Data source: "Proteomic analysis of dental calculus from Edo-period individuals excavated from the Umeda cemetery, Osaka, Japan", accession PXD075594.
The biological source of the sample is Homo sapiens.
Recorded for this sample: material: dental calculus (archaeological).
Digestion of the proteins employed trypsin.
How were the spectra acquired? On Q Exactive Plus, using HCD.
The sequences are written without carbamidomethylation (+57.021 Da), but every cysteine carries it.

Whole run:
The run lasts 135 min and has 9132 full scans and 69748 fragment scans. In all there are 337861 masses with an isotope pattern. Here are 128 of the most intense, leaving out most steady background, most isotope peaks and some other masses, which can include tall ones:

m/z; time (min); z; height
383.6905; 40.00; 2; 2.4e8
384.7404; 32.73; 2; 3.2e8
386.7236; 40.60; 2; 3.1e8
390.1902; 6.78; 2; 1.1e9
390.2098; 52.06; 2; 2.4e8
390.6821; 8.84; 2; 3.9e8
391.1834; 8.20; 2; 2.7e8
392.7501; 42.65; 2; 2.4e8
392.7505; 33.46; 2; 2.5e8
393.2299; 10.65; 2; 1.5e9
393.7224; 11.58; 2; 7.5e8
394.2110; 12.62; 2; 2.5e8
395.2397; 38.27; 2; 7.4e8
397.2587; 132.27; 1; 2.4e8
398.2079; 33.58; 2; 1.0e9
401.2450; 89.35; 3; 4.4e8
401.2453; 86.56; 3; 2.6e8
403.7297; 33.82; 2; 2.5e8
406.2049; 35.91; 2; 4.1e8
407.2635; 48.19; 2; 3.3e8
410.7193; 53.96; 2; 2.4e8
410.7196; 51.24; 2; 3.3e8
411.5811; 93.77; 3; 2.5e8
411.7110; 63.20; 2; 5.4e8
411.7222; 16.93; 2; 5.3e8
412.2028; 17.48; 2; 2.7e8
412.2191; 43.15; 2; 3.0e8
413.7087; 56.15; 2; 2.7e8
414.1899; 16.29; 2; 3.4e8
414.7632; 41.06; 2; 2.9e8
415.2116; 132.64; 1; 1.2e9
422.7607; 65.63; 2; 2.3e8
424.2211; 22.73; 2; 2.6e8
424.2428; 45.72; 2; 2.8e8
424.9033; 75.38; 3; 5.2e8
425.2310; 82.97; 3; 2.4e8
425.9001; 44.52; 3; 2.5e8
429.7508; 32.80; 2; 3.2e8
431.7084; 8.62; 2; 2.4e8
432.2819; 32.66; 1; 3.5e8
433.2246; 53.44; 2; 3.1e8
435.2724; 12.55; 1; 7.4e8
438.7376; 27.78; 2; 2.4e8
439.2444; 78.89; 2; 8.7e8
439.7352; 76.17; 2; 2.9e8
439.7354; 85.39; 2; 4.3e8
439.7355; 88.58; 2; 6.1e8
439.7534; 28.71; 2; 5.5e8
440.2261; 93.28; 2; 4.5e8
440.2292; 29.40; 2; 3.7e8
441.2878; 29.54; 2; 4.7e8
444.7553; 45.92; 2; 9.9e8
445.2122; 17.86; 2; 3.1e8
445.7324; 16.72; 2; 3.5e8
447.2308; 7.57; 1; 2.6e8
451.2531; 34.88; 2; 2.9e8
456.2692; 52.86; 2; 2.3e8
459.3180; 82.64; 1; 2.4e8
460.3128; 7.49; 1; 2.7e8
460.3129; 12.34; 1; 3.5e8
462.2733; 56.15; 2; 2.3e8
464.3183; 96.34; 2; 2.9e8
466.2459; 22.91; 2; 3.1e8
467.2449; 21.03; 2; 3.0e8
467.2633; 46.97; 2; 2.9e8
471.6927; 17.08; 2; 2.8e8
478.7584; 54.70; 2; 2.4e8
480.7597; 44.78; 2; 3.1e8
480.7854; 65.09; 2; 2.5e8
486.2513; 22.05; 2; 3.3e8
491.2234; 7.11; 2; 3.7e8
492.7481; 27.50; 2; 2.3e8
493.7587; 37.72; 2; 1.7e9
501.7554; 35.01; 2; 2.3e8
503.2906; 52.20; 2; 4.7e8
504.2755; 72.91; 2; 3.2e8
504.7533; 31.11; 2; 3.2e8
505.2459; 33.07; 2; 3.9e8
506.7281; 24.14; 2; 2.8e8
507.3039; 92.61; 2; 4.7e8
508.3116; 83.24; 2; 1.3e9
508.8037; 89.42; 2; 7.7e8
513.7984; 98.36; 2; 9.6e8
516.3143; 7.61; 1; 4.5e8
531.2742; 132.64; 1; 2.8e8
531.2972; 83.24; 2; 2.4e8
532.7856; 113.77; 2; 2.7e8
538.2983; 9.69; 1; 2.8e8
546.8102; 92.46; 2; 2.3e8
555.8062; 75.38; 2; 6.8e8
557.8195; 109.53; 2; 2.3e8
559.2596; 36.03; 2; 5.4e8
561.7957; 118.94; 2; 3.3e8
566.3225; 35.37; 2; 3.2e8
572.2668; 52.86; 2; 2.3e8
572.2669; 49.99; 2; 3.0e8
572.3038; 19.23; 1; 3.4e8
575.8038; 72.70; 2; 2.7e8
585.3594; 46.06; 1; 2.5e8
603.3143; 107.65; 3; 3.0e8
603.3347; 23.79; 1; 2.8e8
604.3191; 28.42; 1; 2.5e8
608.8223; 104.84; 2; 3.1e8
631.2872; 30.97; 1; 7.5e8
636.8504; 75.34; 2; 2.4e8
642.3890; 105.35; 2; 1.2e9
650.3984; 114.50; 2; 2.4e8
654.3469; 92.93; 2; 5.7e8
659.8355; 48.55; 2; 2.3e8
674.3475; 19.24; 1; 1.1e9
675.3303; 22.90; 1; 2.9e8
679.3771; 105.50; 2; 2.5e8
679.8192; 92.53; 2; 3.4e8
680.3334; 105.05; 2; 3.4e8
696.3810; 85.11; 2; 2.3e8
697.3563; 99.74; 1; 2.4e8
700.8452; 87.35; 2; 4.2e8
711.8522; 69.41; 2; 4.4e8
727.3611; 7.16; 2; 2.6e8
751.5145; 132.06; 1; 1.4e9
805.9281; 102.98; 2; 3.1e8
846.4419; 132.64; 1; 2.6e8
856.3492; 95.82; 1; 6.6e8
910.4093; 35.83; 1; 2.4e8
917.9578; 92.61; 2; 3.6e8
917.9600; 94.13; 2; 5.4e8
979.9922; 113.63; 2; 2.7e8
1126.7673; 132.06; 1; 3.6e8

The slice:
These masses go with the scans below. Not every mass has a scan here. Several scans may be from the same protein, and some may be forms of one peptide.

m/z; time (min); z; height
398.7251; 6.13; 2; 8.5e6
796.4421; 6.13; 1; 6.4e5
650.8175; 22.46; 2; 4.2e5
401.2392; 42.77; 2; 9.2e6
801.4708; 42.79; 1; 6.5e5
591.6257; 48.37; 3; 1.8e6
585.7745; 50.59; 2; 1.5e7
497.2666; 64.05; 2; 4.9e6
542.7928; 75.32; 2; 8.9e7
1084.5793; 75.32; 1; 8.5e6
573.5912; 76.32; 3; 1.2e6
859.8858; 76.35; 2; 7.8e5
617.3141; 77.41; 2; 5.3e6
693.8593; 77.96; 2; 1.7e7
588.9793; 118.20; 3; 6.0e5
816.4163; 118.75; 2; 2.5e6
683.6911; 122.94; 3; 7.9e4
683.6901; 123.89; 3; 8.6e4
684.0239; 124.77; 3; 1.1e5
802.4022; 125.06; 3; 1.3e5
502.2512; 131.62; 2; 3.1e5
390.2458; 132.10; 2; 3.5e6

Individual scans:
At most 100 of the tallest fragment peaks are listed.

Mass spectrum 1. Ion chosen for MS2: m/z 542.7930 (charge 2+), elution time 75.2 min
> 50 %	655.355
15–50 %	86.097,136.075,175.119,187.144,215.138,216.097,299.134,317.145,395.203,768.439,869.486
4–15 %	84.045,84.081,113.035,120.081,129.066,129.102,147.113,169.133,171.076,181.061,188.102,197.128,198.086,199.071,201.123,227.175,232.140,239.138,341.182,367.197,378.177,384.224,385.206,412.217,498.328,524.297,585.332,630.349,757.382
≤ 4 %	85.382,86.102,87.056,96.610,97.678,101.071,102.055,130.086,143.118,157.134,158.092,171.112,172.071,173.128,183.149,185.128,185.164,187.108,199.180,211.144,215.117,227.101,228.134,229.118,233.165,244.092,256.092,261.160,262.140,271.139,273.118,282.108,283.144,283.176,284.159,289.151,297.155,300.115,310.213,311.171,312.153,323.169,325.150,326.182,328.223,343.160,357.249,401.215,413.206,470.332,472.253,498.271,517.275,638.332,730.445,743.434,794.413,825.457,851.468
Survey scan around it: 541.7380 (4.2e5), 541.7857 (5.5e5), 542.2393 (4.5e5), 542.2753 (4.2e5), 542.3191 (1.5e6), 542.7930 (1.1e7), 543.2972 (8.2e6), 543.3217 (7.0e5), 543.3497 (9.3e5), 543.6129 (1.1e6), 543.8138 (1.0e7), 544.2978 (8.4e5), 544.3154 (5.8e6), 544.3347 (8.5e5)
Identified fragments: 655.36: y5, 216.10: b2, 86.10: imm L/I, 869.49: y7, 768.44: y6, 187.14: internal TI-CO, 299.13: b3-H2O, 317.15: b3, 215.14: internal TI, 136.08: imm Y, 395.20: y3, 175.12: y1, 232.14: y2, 120.08: imm F, 197.13: internal TI-H2O, 378.18: y3-NH3, 199.07: b2-NH3, 412.22: b4-H2O, 188.10: a2, 198.09: b2-H2O, 227.18: internal IL, 158.09: y1-NH3, 199.18: internal IL-CO, 310.21: internal TIL-H2O, 289.15: a3, 87.06: imm N, 328.22: internal TIL, 261.16: internal LF, 851.47: y7-H2O, 300.12: b3-NH3, 638.33: y5-NH3, 413.21: b4-NH3, 233.17: internal LF-CO
ID: TNTILFYGR 99%

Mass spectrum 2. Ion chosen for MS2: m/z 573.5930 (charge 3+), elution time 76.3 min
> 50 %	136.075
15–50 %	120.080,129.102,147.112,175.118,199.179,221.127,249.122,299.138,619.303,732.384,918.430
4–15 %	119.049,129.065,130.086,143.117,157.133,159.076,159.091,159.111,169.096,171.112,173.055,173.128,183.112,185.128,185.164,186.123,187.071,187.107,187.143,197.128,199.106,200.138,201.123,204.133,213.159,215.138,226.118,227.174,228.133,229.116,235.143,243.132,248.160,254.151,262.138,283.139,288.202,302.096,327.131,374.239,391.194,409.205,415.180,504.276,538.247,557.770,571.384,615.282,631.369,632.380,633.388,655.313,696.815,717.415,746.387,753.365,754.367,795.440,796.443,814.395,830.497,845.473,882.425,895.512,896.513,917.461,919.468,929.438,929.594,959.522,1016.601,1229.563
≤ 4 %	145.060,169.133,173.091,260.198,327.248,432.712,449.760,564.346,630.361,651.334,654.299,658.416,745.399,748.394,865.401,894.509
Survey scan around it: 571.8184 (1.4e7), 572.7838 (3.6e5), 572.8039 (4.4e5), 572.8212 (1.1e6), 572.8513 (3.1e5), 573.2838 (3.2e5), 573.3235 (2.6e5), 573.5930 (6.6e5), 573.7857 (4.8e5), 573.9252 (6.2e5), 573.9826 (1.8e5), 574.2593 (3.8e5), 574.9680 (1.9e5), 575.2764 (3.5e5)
Identified fragments: 136.08: imm Y, 129.10: y1-H2O, 299.14: a2, 120.08: imm F, 147.11: y1, 130.09: y1-NH3, 615.28: y10^2, 262.14: y2, 538.25: y4, 391.19: y3-H2O, 814.40: y6, 409.21: y3, 696.82: y11^2, 557.77: y9^2, 1229.56: y10, 327.13: b2, 651.33: y5
ID: YYYDGKDYIEFN[+0.9840]K 99%

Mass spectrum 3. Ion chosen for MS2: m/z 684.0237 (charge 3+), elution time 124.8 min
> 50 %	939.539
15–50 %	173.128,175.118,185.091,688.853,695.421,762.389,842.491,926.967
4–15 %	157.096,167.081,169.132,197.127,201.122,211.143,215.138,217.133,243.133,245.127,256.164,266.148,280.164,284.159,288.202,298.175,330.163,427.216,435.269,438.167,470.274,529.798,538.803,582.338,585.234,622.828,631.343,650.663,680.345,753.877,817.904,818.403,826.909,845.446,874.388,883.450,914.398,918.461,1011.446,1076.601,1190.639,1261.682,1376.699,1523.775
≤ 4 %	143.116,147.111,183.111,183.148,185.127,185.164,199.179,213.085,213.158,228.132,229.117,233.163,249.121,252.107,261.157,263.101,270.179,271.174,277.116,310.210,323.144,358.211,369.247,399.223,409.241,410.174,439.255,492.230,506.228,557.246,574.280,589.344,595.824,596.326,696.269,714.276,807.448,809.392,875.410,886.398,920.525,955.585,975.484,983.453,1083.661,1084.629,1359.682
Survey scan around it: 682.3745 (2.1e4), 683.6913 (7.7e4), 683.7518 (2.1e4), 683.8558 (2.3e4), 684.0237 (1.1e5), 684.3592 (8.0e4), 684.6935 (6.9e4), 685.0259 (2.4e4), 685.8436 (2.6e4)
Identified fragments: 939.54: y7, 185.09: internal PS, 762.39: y12^2, 842.49: y6, 688.85: y11^2, 695.42: y5, 926.97: y15^2, 175.12: y1, 173.13: internal SI-CO, 201.12: internal SI, 157.10: internal PS-CO, 169.13: a2, 826.91: y13^2, 197.13: b2, 582.34: y4, 1376.70: y11, 631.34: y10^2, 818.40: y13-NH3^2, 1076.60: y8, 284.16: b3, 280.16: internal PSI-H2O, 817.90: y13-H2O^2, 167.08: internal PS-H2O, 470.27: y7^2, 427.22: internal PSIE, 1190.64: y9, 883.45: y14^2, 650.66: y16^3, 245.13: internal PF, 298.18: internal PSI, 435.27: y3, 288.20: y2, 538.80: y8^2, 243.13: internal IE, 215.14: internal IE-CO, 217.13: internal PF-CO, 330.16: internal SIE, 1261.68: y10, 622.83: y10-NH3^2, 256.16: a3, 266.15: b3-H2O, 1523.78: y12, 918.46: y15-NH3^2, 680.35: y11-NH3^2, 438.17: internal N[+0.9840]ANH, 753.88: y12-NH3^2, 323.14: internal ANH, 596.33: y9^2 13C, 249.12: internal EF-CO, 595.82: y9^2, 233.16: internal FL-CO, 261.16: internal FL, 183.11: internal SI-H2O, 277.12: internal EF, 263.10: internal FN[+0.9840], 252.11: internal NH, 358.21: internal PFL, 1359.68: y11-NH3, 271.17: y2-NH3, 574.28: internal PSIEF
ID: VPSIEFN[+0.9840]ANHPFLFFIR at M+1 90%

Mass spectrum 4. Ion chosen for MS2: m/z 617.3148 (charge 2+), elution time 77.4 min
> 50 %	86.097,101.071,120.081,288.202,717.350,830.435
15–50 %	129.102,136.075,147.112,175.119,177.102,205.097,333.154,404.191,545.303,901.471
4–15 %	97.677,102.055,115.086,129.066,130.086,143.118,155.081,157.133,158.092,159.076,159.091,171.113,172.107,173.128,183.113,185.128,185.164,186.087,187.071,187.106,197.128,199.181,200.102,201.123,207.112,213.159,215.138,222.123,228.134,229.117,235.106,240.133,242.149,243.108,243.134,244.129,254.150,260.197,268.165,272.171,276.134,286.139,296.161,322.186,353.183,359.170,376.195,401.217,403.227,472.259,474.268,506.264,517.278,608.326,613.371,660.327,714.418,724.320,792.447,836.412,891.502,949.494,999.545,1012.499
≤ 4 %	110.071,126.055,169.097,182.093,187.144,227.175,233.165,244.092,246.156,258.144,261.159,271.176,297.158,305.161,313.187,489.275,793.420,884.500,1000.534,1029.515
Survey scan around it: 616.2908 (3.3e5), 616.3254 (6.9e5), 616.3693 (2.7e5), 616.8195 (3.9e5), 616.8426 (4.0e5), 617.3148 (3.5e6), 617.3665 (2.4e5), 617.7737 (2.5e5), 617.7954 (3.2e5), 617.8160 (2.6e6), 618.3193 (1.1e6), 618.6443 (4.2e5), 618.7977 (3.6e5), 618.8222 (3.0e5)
Identified fragments: 288.20: y2, 717.35: y7, 86.10: imm L/I, 101.07: imm Q, 120.08: imm F, 830.44: y8, 177.10: a2, 901.47: y9, 333.15: b3, 545.30: y5, 175.12: y1, 404.19: b4, 205.10: b2, 660.33: y6, 201.12: internal DI-CO, 200.10: internal QA, 185.13: internal AL, 157.13: internal AL-CO, 506.26: y10-H2O^2, 171.11: internal LG, 143.12: internal LG-CO, 276.13: internal FQ, 1012.50: y10-NH3, 474.27: y4, 286.14: internal LGD, 229.12: internal DI, 242.15: internal ALG, 172.11: internal QA-CO, 159.08: internal DA-CO, 403.23: y3, 158.09: y1-NH3, 517.28: b5, 187.07: internal DA, 376.20: a4, 271.18: y2-NH3, 244.09: internal GDA, 313.19: internal QAL, 305.16: a3
ID: GFQALGDAADIR 99%

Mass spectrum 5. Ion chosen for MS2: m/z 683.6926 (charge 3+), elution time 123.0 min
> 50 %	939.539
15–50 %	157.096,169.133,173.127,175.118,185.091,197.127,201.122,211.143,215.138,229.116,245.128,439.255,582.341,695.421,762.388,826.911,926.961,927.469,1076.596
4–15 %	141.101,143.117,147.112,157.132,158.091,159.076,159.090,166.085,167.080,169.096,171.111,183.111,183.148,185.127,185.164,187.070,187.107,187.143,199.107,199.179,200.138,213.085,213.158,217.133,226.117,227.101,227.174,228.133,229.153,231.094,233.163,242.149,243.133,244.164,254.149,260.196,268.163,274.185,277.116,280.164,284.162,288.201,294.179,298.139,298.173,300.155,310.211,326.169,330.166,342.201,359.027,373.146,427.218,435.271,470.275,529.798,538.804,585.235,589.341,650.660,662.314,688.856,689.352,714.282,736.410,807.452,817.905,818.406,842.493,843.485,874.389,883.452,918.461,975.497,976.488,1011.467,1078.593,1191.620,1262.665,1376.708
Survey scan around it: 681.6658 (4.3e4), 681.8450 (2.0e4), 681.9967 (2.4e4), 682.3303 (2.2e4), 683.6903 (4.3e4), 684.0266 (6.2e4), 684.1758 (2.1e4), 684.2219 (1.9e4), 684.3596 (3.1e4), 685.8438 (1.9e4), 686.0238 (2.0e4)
Identified fragments: 939.54: y7, 175.12: y1, 1076.60: y8, 826.91: y13^2, 927.47: y15^2 13C, 197.13: b2, 762.39: y12^2, 926.96: y15^2, 695.42: y5, 169.13: a2, 582.34: y4, 883.45: y14^2, 1191.62: y9, 842.49: y6, 818.41: y13-NH3^2, 470.28: y7^2, 918.46: y15-NH3^2, 280.16: internal PSI-H2O, 538.80: y8^2, 1376.71: y11, 288.20: y2, 689.35: y11^2 13C, 1262.67: y10, 427.22: internal PSIE, 688.86: y11^2, 975.50: y16^2, 158.09: y1-NH3, 435.27: y3, 817.91: y13-H2O^2, 298.17: internal PSI, 330.17: internal SIE, 284.16: b3
ID: VPSIEFNAN[+0.9840]HPFLFFIR 95%

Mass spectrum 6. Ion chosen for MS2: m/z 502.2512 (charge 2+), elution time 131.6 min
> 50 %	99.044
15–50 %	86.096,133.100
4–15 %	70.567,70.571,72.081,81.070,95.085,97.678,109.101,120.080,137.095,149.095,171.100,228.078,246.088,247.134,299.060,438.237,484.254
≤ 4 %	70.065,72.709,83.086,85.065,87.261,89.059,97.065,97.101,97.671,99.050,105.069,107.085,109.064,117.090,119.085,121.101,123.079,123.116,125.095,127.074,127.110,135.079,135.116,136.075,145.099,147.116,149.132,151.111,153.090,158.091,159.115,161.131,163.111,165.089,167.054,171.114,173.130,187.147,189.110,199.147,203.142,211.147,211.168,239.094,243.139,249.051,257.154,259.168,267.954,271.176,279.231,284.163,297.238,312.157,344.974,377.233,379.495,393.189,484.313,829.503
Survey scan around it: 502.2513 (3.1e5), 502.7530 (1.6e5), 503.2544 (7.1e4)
Identified fragments: no ion series assigned
ID: not identified

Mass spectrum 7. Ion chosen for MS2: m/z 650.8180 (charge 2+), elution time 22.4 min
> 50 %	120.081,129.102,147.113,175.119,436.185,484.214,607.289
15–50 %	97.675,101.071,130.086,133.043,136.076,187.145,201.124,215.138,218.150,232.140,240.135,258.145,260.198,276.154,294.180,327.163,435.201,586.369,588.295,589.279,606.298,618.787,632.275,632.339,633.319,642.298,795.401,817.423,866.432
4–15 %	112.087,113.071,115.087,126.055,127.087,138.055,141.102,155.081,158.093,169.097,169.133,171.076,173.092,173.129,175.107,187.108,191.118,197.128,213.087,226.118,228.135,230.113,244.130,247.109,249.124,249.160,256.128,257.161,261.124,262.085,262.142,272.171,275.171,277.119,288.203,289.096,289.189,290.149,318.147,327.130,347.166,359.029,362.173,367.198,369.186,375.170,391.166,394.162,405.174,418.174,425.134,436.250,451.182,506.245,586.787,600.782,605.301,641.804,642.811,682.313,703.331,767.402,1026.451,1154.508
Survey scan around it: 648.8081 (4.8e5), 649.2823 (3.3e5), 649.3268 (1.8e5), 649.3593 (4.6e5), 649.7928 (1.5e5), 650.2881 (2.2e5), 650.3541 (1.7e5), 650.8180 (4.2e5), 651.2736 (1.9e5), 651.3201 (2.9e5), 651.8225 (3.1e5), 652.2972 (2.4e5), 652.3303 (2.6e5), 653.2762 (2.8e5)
Identified fragments: 129.10: y1-H2O, 484.21: b4, 147.11: y1, 817.42: y7, 258.15: y2-NH3, 866.43: b8, 133.04: imm C(cam), 130.09: y1-NH3, 795.40: b7, 101.07: imm Q, 435.20: y3, 642.30: precursor-NH3^2, 418.17: y3-NH3, 682.31: b6, 1026.45: b9, 767.40: a7, 703.33: y6-NH3, 275.17: y2, 112.09: imm R-NH3, 506.25: y4, 1154.51: b10, 641.80: precursor-H2O^2, 257.16: y2-H2O, 369.19: b3
ID: [+26.0157]-RGEDPTIACQK 75%

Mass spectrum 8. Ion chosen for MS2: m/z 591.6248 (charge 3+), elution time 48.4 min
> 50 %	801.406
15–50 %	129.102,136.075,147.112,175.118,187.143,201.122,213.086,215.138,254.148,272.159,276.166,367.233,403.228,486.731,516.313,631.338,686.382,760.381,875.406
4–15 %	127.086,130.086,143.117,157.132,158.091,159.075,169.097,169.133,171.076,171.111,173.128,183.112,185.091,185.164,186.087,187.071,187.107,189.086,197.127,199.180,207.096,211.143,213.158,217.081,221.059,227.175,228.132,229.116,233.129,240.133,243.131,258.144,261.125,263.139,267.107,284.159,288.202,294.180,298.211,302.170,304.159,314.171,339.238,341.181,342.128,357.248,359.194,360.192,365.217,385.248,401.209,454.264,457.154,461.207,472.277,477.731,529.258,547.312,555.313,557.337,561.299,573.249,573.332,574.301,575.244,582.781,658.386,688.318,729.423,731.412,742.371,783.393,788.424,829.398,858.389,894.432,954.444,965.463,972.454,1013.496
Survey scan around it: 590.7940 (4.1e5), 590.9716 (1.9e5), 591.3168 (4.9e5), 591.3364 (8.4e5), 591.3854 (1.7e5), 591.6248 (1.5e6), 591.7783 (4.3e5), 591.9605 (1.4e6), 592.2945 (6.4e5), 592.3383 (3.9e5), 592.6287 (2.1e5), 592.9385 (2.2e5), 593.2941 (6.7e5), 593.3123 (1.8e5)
Identified fragments: 801.41: b7, 875.41: y7, 486.73: y8^2, 631.34: y5, 175.12: y1, 516.31: y4, 403.23: y3, 686.38: b6, 760.38: y6, 972.45: y8, 199.18: a2, 227.18: b2, 304.16: y2, 783.39: b7-H2O, 342.13: internal EDP, 658.39: a6, 457.15: internal EDPN[+0.9840], 954.44: y8-H2O, 401.21: b7^2, 1013.50: b9, 557.34: b5, 158.09: y1-NH3, 477.73: y8-H2O^2, 858.39: y7-NH3, 742.37: y6-H2O
ID: IIRSSEDPN[+0.9840]EDIVER 99%

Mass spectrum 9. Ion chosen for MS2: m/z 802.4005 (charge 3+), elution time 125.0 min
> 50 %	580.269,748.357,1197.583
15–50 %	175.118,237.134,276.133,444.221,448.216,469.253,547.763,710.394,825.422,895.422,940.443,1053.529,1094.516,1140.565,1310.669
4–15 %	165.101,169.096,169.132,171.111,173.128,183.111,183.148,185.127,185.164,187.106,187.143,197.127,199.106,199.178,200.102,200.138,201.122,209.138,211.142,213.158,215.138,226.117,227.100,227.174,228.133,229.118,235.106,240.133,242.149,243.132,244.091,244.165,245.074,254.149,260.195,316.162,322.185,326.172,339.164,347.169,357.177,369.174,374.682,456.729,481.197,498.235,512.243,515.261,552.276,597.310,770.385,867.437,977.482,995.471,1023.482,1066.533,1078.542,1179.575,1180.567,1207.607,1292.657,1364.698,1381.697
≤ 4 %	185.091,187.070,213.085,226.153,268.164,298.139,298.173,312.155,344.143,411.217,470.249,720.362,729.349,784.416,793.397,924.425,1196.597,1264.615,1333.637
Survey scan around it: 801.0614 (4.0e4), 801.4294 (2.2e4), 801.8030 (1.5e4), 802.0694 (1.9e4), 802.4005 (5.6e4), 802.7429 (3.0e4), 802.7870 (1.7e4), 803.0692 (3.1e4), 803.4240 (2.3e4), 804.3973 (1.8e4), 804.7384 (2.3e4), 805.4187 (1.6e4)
Identified fragments: 748.36: b7, 1197.58: y10, 580.27: b5, 940.44: y7, 547.76: b10^2, 710.39: y5, 895.42: b8, 1140.57: y9, 276.13: internal FQ, 175.12: y1, 825.42: y6, 448.22: b8^2, 1094.52: b10, 1310.67: y11, 444.22: internal PAFQ, 469.25: y3, 1053.53: y8, 237.13: b2, 597.31: y4, 339.16: b6^2, 201.12: internal SL, 1381.70: y12, 481.20: b4, 322.19: y2, 173.13: internal SL-CO, 374.68: b7^2, 169.10: internal PA, 552.28: a5, 1180.57: y10-NH3, 1023.48: b9, 1179.58: y10-H2O, 512.24: b9^2, 229.12: internal VE, 197.13: internal VP, 242.15: internal LQ, 200.10: internal QA, 316.16: internal PAF, 185.13: internal AL, 515.26: internal PAFQA, 347.17: internal AFQ, 209.14: a2, 1292.66: y11-H2O, 171.11: internal LG, 169.13: internal VP-CO, 183.11: internal SL-H2O, 245.07: internal ED, 357.18: internal DLQ, 1207.61: b11, 1333.64: b13-H2O, 312.16: internal DVP, 720.36: a7, 344.14: internal VED, 1264.62: b12, 268.16: internal VPA
ID: HVEDVPAFQALGSLN[+0.9840]DLQFFR at M+1 90%

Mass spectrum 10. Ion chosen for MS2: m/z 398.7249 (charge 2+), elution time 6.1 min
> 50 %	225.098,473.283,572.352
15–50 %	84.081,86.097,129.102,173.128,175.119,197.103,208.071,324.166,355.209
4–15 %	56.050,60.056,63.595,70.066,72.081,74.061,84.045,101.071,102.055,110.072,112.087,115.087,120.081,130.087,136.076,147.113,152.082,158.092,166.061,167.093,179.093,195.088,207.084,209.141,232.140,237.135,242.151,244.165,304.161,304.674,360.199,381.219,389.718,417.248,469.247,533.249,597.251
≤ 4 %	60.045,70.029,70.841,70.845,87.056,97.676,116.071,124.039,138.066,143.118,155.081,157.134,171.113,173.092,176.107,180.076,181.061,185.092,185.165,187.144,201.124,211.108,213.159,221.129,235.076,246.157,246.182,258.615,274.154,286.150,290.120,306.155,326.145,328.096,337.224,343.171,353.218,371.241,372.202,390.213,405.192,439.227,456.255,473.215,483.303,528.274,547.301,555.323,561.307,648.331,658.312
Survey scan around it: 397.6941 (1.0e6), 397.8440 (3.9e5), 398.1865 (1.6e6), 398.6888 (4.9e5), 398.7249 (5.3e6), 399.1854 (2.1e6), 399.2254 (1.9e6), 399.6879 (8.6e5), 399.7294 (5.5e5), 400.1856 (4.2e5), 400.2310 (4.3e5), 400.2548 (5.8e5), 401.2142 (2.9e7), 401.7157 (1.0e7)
Identified fragments: 225.10: b2, 572.35: y5, 473.28: y4, 175.12: y1, 86.10: imm L/I, 355.21: y6^2, 324.17: b3, 197.10: a2, 72.08: imm V, 110.07: imm H, 101.07: imm Q, 360.20: y3, 158.09: y1-NH3, 84.05: imm Q-NH3, 112.09: imm R-NH3, 237.14: internal HV, 232.14: y2, 209.14: internal HV-CO, 389.72: precursor-H2O^2, 242.15: internal LQ, 343.17: y3-NH3, 60.05: a1, 306.16: b3-H2O, 547.30: b5-H2O, 274.15: b5-H2O^2, 390.21: precursor-NH3^2, 456.26: y4-NH3, 555.32: y5-NH3, 185.17: internal VL-CO, 213.16: internal VL
ID: SHVLQGR 99%

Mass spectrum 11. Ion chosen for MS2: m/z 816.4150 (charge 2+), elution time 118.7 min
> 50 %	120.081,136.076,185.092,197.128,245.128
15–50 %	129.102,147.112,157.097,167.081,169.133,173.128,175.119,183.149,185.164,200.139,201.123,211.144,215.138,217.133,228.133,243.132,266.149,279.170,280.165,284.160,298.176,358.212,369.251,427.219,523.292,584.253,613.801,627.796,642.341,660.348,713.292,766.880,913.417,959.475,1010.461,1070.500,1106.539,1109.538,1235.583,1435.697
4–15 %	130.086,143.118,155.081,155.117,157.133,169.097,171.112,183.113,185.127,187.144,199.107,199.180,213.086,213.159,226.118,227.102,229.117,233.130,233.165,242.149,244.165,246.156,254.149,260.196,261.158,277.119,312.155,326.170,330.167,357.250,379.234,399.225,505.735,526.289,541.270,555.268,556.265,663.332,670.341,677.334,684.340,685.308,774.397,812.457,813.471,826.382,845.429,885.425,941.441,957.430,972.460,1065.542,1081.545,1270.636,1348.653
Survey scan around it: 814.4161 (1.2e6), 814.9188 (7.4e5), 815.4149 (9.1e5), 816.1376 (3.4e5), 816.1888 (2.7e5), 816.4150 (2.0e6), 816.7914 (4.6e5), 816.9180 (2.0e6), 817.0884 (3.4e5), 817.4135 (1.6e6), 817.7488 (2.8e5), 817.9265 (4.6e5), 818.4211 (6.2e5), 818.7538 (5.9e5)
Relative to scan 5, the neutral mass is about 417.24 Da lighter. The peaks in common include that scan's b2 and b3. Moved by the same mass, divided by the ion's charge: that scan's y9 to 774.40 (y6 here), y10 to 845.43 (y7 here), y11 to 959.48 (y8 here), y16^2 to 766.88 (y13^2 here).
Identified fragments: 120.08: imm F, 197.13: b2, 169.13: a2, 523.29: y4, 284.16: b3, 1106.54: y9, 1235.58: y10, 358.21: internal PFL, 427.22: internal PSIE, 1435.70: y12, 280.17: internal PSI-H2O, 298.18: internal PSI, 266.15: b3-H2O, 959.48: y8, 660.35: y5, 1109.54: b10, 279.17: y2, 766.88: y13^2, 845.43: y7, 1348.65: y11, 555.27: b10^2, 526.29: b5, 1081.55: a10, 774.40: y6, 261.16: y2-H2O, 330.17: internal SIE, 312.16: internal SIE-H2O, 379.23: b4-H2O, 677.33: b12^2
ID: VPSIEFNANHPFLF 99%

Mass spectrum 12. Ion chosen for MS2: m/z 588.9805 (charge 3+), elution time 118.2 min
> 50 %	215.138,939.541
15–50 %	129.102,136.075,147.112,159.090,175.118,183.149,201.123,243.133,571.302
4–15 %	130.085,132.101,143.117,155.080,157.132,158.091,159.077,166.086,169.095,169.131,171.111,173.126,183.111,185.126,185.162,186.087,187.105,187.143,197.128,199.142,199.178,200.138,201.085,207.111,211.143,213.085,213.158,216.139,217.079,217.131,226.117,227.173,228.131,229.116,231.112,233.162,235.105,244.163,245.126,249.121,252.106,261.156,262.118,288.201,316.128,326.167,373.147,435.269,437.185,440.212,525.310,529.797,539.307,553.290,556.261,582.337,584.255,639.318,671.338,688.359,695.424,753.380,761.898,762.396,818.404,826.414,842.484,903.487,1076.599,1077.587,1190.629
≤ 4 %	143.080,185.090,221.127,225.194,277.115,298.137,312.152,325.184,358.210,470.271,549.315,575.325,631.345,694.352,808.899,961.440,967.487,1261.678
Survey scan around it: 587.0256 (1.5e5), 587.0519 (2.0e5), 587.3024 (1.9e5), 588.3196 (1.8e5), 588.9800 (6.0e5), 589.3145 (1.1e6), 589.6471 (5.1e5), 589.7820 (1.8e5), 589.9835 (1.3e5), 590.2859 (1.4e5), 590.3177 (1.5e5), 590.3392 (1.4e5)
Against scan 5, this peptide measures about 284.14 Da lighter. Shared peaks include that scan's y2, y3, y4, y5, y6, y7, y7^2 and y8.
Identified fragments: 939.54: y7, 215.14: a2, 243.13: b2, 175.12: y1, 1076.60: y8, 762.40: y12^2 13C, 842.48: y6, 582.34: y4, 761.90: y12^2, 695.42: y5, 288.20: y2, 753.38: y12-NH3^2, 435.27: y3, 216.14: a2 13C, 688.36: y11^2, 158.09: y1-NH3, 1190.63: y9, 826.41: y13^2, 437.19: internal NANH, 470.27: y7^2, 358.21: internal PFL, 1261.68: y10, 631.35: y10^2
ID: IEFNANHPFLFFIR 99%

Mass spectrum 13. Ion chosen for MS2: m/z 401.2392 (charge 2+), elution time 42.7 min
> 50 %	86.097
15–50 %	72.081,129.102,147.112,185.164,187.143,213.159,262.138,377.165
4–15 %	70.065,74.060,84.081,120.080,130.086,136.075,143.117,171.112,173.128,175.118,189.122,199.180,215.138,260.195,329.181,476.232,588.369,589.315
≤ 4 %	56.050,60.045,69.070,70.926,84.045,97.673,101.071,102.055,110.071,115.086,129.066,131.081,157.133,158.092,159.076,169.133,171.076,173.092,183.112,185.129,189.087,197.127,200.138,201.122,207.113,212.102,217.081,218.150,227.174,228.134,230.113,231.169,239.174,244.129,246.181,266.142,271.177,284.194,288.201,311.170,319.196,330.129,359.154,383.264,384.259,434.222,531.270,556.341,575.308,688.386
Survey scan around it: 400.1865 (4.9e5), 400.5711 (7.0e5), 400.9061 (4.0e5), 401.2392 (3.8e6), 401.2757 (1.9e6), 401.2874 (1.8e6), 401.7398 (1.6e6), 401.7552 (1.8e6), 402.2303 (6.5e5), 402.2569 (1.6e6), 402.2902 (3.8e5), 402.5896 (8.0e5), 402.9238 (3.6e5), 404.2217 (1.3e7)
Identified fragments: 86.10: imm L/I, 185.16: a2, 72.08: imm V, 213.16: b2, 262.14: y2, 129.10: y1-H2O, 377.17: y3, 147.11: y1, 589.32: y5, 84.08: imm K-NH3, 130.09: y1-NH3, 476.23: y4, 688.39: y6, 359.15: y3-H2O, 244.13: y2-H2O, 330.13: internal VDN[+0.9840]
ID: IVLVDN[+0.9840]K 99%

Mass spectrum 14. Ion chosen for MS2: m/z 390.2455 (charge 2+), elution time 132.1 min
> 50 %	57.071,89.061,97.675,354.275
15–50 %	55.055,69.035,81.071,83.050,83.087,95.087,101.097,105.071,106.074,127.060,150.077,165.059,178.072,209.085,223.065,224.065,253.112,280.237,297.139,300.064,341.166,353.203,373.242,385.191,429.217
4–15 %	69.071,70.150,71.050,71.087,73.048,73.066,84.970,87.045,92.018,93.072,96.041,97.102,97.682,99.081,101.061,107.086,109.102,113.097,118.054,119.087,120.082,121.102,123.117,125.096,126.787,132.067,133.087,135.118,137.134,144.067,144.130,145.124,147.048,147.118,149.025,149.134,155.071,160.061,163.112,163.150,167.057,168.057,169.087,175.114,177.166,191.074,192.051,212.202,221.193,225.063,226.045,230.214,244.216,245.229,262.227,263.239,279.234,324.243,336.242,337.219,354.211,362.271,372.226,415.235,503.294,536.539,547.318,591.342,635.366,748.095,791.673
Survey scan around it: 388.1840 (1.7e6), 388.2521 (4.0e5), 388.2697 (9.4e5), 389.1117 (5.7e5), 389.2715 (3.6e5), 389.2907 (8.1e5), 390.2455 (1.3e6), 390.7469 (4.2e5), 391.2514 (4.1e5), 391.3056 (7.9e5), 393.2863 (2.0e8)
Identified fragments: no ion series assigned
ID: no confident match

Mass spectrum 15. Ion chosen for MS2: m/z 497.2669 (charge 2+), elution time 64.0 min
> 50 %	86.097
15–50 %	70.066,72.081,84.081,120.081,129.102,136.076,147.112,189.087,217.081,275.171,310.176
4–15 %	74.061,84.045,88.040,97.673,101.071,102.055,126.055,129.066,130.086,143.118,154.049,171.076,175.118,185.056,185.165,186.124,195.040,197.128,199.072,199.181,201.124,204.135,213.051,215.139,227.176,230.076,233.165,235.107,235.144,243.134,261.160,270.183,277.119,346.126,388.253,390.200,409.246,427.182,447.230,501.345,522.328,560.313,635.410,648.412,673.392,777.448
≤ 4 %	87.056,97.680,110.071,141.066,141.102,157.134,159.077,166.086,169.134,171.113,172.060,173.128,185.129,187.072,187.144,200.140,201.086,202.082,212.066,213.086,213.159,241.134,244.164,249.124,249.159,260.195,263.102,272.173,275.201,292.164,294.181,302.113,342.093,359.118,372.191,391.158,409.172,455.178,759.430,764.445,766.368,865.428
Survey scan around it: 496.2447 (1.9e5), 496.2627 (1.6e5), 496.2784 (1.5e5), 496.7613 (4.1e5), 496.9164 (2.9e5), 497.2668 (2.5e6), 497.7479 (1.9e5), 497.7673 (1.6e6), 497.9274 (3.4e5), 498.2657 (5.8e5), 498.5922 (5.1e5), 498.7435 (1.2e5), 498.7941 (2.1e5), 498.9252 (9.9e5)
Identified fragments: 86.10: imm L/I, 189.09: a2, 120.08: imm F, 129.10: y1-H2O, 217.08: b2, 147.11: y1, 275.17: y3, 84.08: imm K-NH3, 204.14: y2, 130.09: y1-NH3, 102.06: imm E, 388.25: y4, 777.45: y7, 648.41: y6, 84.05: imm E-H2O, 390.20: internal EFL, 501.35: y5, 346.13: b3, 186.12: y2-H2O, 199.07: b2-H2O, 759.43: y7-H2O, 372.19: internal EFL-H2O
ID: SEEFLIAGK 95%

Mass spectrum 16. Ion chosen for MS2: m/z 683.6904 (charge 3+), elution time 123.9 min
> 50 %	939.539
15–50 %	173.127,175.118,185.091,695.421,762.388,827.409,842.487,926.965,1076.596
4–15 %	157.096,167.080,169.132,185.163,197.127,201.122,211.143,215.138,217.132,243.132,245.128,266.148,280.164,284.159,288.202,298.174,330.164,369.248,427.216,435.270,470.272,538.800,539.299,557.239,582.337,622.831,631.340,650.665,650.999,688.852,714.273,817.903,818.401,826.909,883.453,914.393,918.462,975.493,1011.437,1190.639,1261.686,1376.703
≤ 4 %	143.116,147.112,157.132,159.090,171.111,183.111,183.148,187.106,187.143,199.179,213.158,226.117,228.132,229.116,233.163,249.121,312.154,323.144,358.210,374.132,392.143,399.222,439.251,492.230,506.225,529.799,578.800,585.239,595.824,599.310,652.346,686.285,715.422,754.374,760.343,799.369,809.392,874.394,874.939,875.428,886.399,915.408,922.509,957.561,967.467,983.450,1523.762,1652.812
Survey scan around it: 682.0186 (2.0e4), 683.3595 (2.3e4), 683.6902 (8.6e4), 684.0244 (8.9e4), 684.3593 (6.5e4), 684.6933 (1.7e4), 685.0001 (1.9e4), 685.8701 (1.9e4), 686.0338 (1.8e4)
Same precursor as scan 5. A modification may sit on another residue here, which would move the fragments between the two sites. Shared peaks include scan 5's y8^2, y11, y11^2, y12^2, y13^2, y14^2, y15^2 and y16^2.
Identified fragments: 939.54: y7, 185.09: internal PS, 926.97: y15^2, 175.12: y1, 762.39: y12^2, 827.41: y13^2 13C, 695.42: y5, 173.13: internal SI-CO, 1076.60: y8, 842.49: y6, 826.91: y13^2, 169.13: a2, 582.34: y4, 201.12: internal SI, 157.10: internal PS-CO, 651.00: y16^3 13C, 883.45: y14^2, 197.13: b2, 470.27: y7^2, 818.40: y13-NH3^2, 631.34: y10^2, 284.16: b3, 427.22: internal PSIE, 280.16: internal PSI-H2O, 217.13: internal PF-CO, 1190.64: y9, 650.67: y16^3, 817.90: y13-H2O^2, 167.08: internal PS-H2O, 435.27: y3, 1376.70: y11, 298.17: internal PSI, 1261.69: y10, 688.85: y11^2, 245.13: internal PF, 243.13: internal IE, 918.46: y15-NH3^2, 330.16: internal SIE, 288.20: y2, 215.14: internal IE-CO, 266.15: b3-H2O, 622.83: y10-NH3^2, 539.30: y8^2 13C, 975.49: y16^2, 538.80: y8^2, 374.13: internal EFN[+0.9840]-H2O, 1523.76: y12, 358.21: internal PFL, 312.15: internal SIE-H2O, 874.94: y14-NH3^2, 1652.81: y13, 922.51: y7-NH3, 652.35: internal PFLFF, 392.14: internal EFN[+0.9840], 323.14: internal ANH, 183.11: internal SI-H2O, 595.82: y9^2
ID: VPSIEFN[+0.9840]ANHPFLFFIR 99%

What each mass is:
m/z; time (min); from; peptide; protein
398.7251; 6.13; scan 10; SHVLQGR; AZGP1
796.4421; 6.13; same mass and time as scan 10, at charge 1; SHVLQGR; AZGP1
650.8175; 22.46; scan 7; [+26.0157]-RGEDPTIACQK (uncertain); AGA, if the peptide is right
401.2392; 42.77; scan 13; IVLVDN[+0.9840]K; JCHAIN
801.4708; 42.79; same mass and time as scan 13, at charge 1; IVLVDN[+0.9840]K; JCHAIN
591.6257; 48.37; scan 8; IIRSSEDPN[+0.9840]EDIVER; JCHAIN
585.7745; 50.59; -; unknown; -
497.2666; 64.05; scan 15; SEEFLIAGK; TIMP1
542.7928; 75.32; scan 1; TNTILFYGR; SERPINB10
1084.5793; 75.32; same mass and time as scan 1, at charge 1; TNTILFYGR; SERPINB10
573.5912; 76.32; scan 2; YYYDGKDYIEFN[+0.9840]K; AZGP1
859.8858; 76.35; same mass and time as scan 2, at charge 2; YYYDGKDYIEFN[+0.9840]K; AZGP1
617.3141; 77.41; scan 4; GFQALGDAADIR; TIMP1
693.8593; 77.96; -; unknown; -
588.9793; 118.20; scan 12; IEFNANHPFLFFIR; SERPINB10
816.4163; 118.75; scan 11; VPSIEFNANHPFLF; SERPINB10
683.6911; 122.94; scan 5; VPSIEFNAN[+0.9840]HPFLFFIR; SERPINB10
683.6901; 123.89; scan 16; VPSIEFN[+0.9840]ANHPFLFFIR; SERPINB10
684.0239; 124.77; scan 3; VPSIEFN[+0.9840]ANHPFLFFIR at M+1; SERPINB10
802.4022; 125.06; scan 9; HVEDVPAFQALGSLN[+0.9840]DLQFFR at M+1; AZGP1
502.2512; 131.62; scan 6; unknown; -
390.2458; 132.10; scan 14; unknown; -

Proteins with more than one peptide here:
- Scans 1, 3, 5, 11, 12 and 16: 4 peptides of Serpin B10 (SERPINB10, P48595). These scans cover residues 365-381 and 385-393 of its 397 residues.
- Scans 2, 9 and 10: 3 peptides of Zinc-alpha-2-glycoprotein (AZGP1, P25311). These scans cover residues 40-60, 114-120 and 137-149 of its 298 residues.
- Scans 4 and 15: 2 peptides of Metalloproteinase inhibitor 1 (TIMP1, P01033). These scans cover residues 71-82 and 103-111 of its 207 residues.
- Scans 8 and 13: 2 peptides of Immunoglobulin J chain (JCHAIN, P01591). These scans cover residues 28-34 and 44-58 of its 159 residues.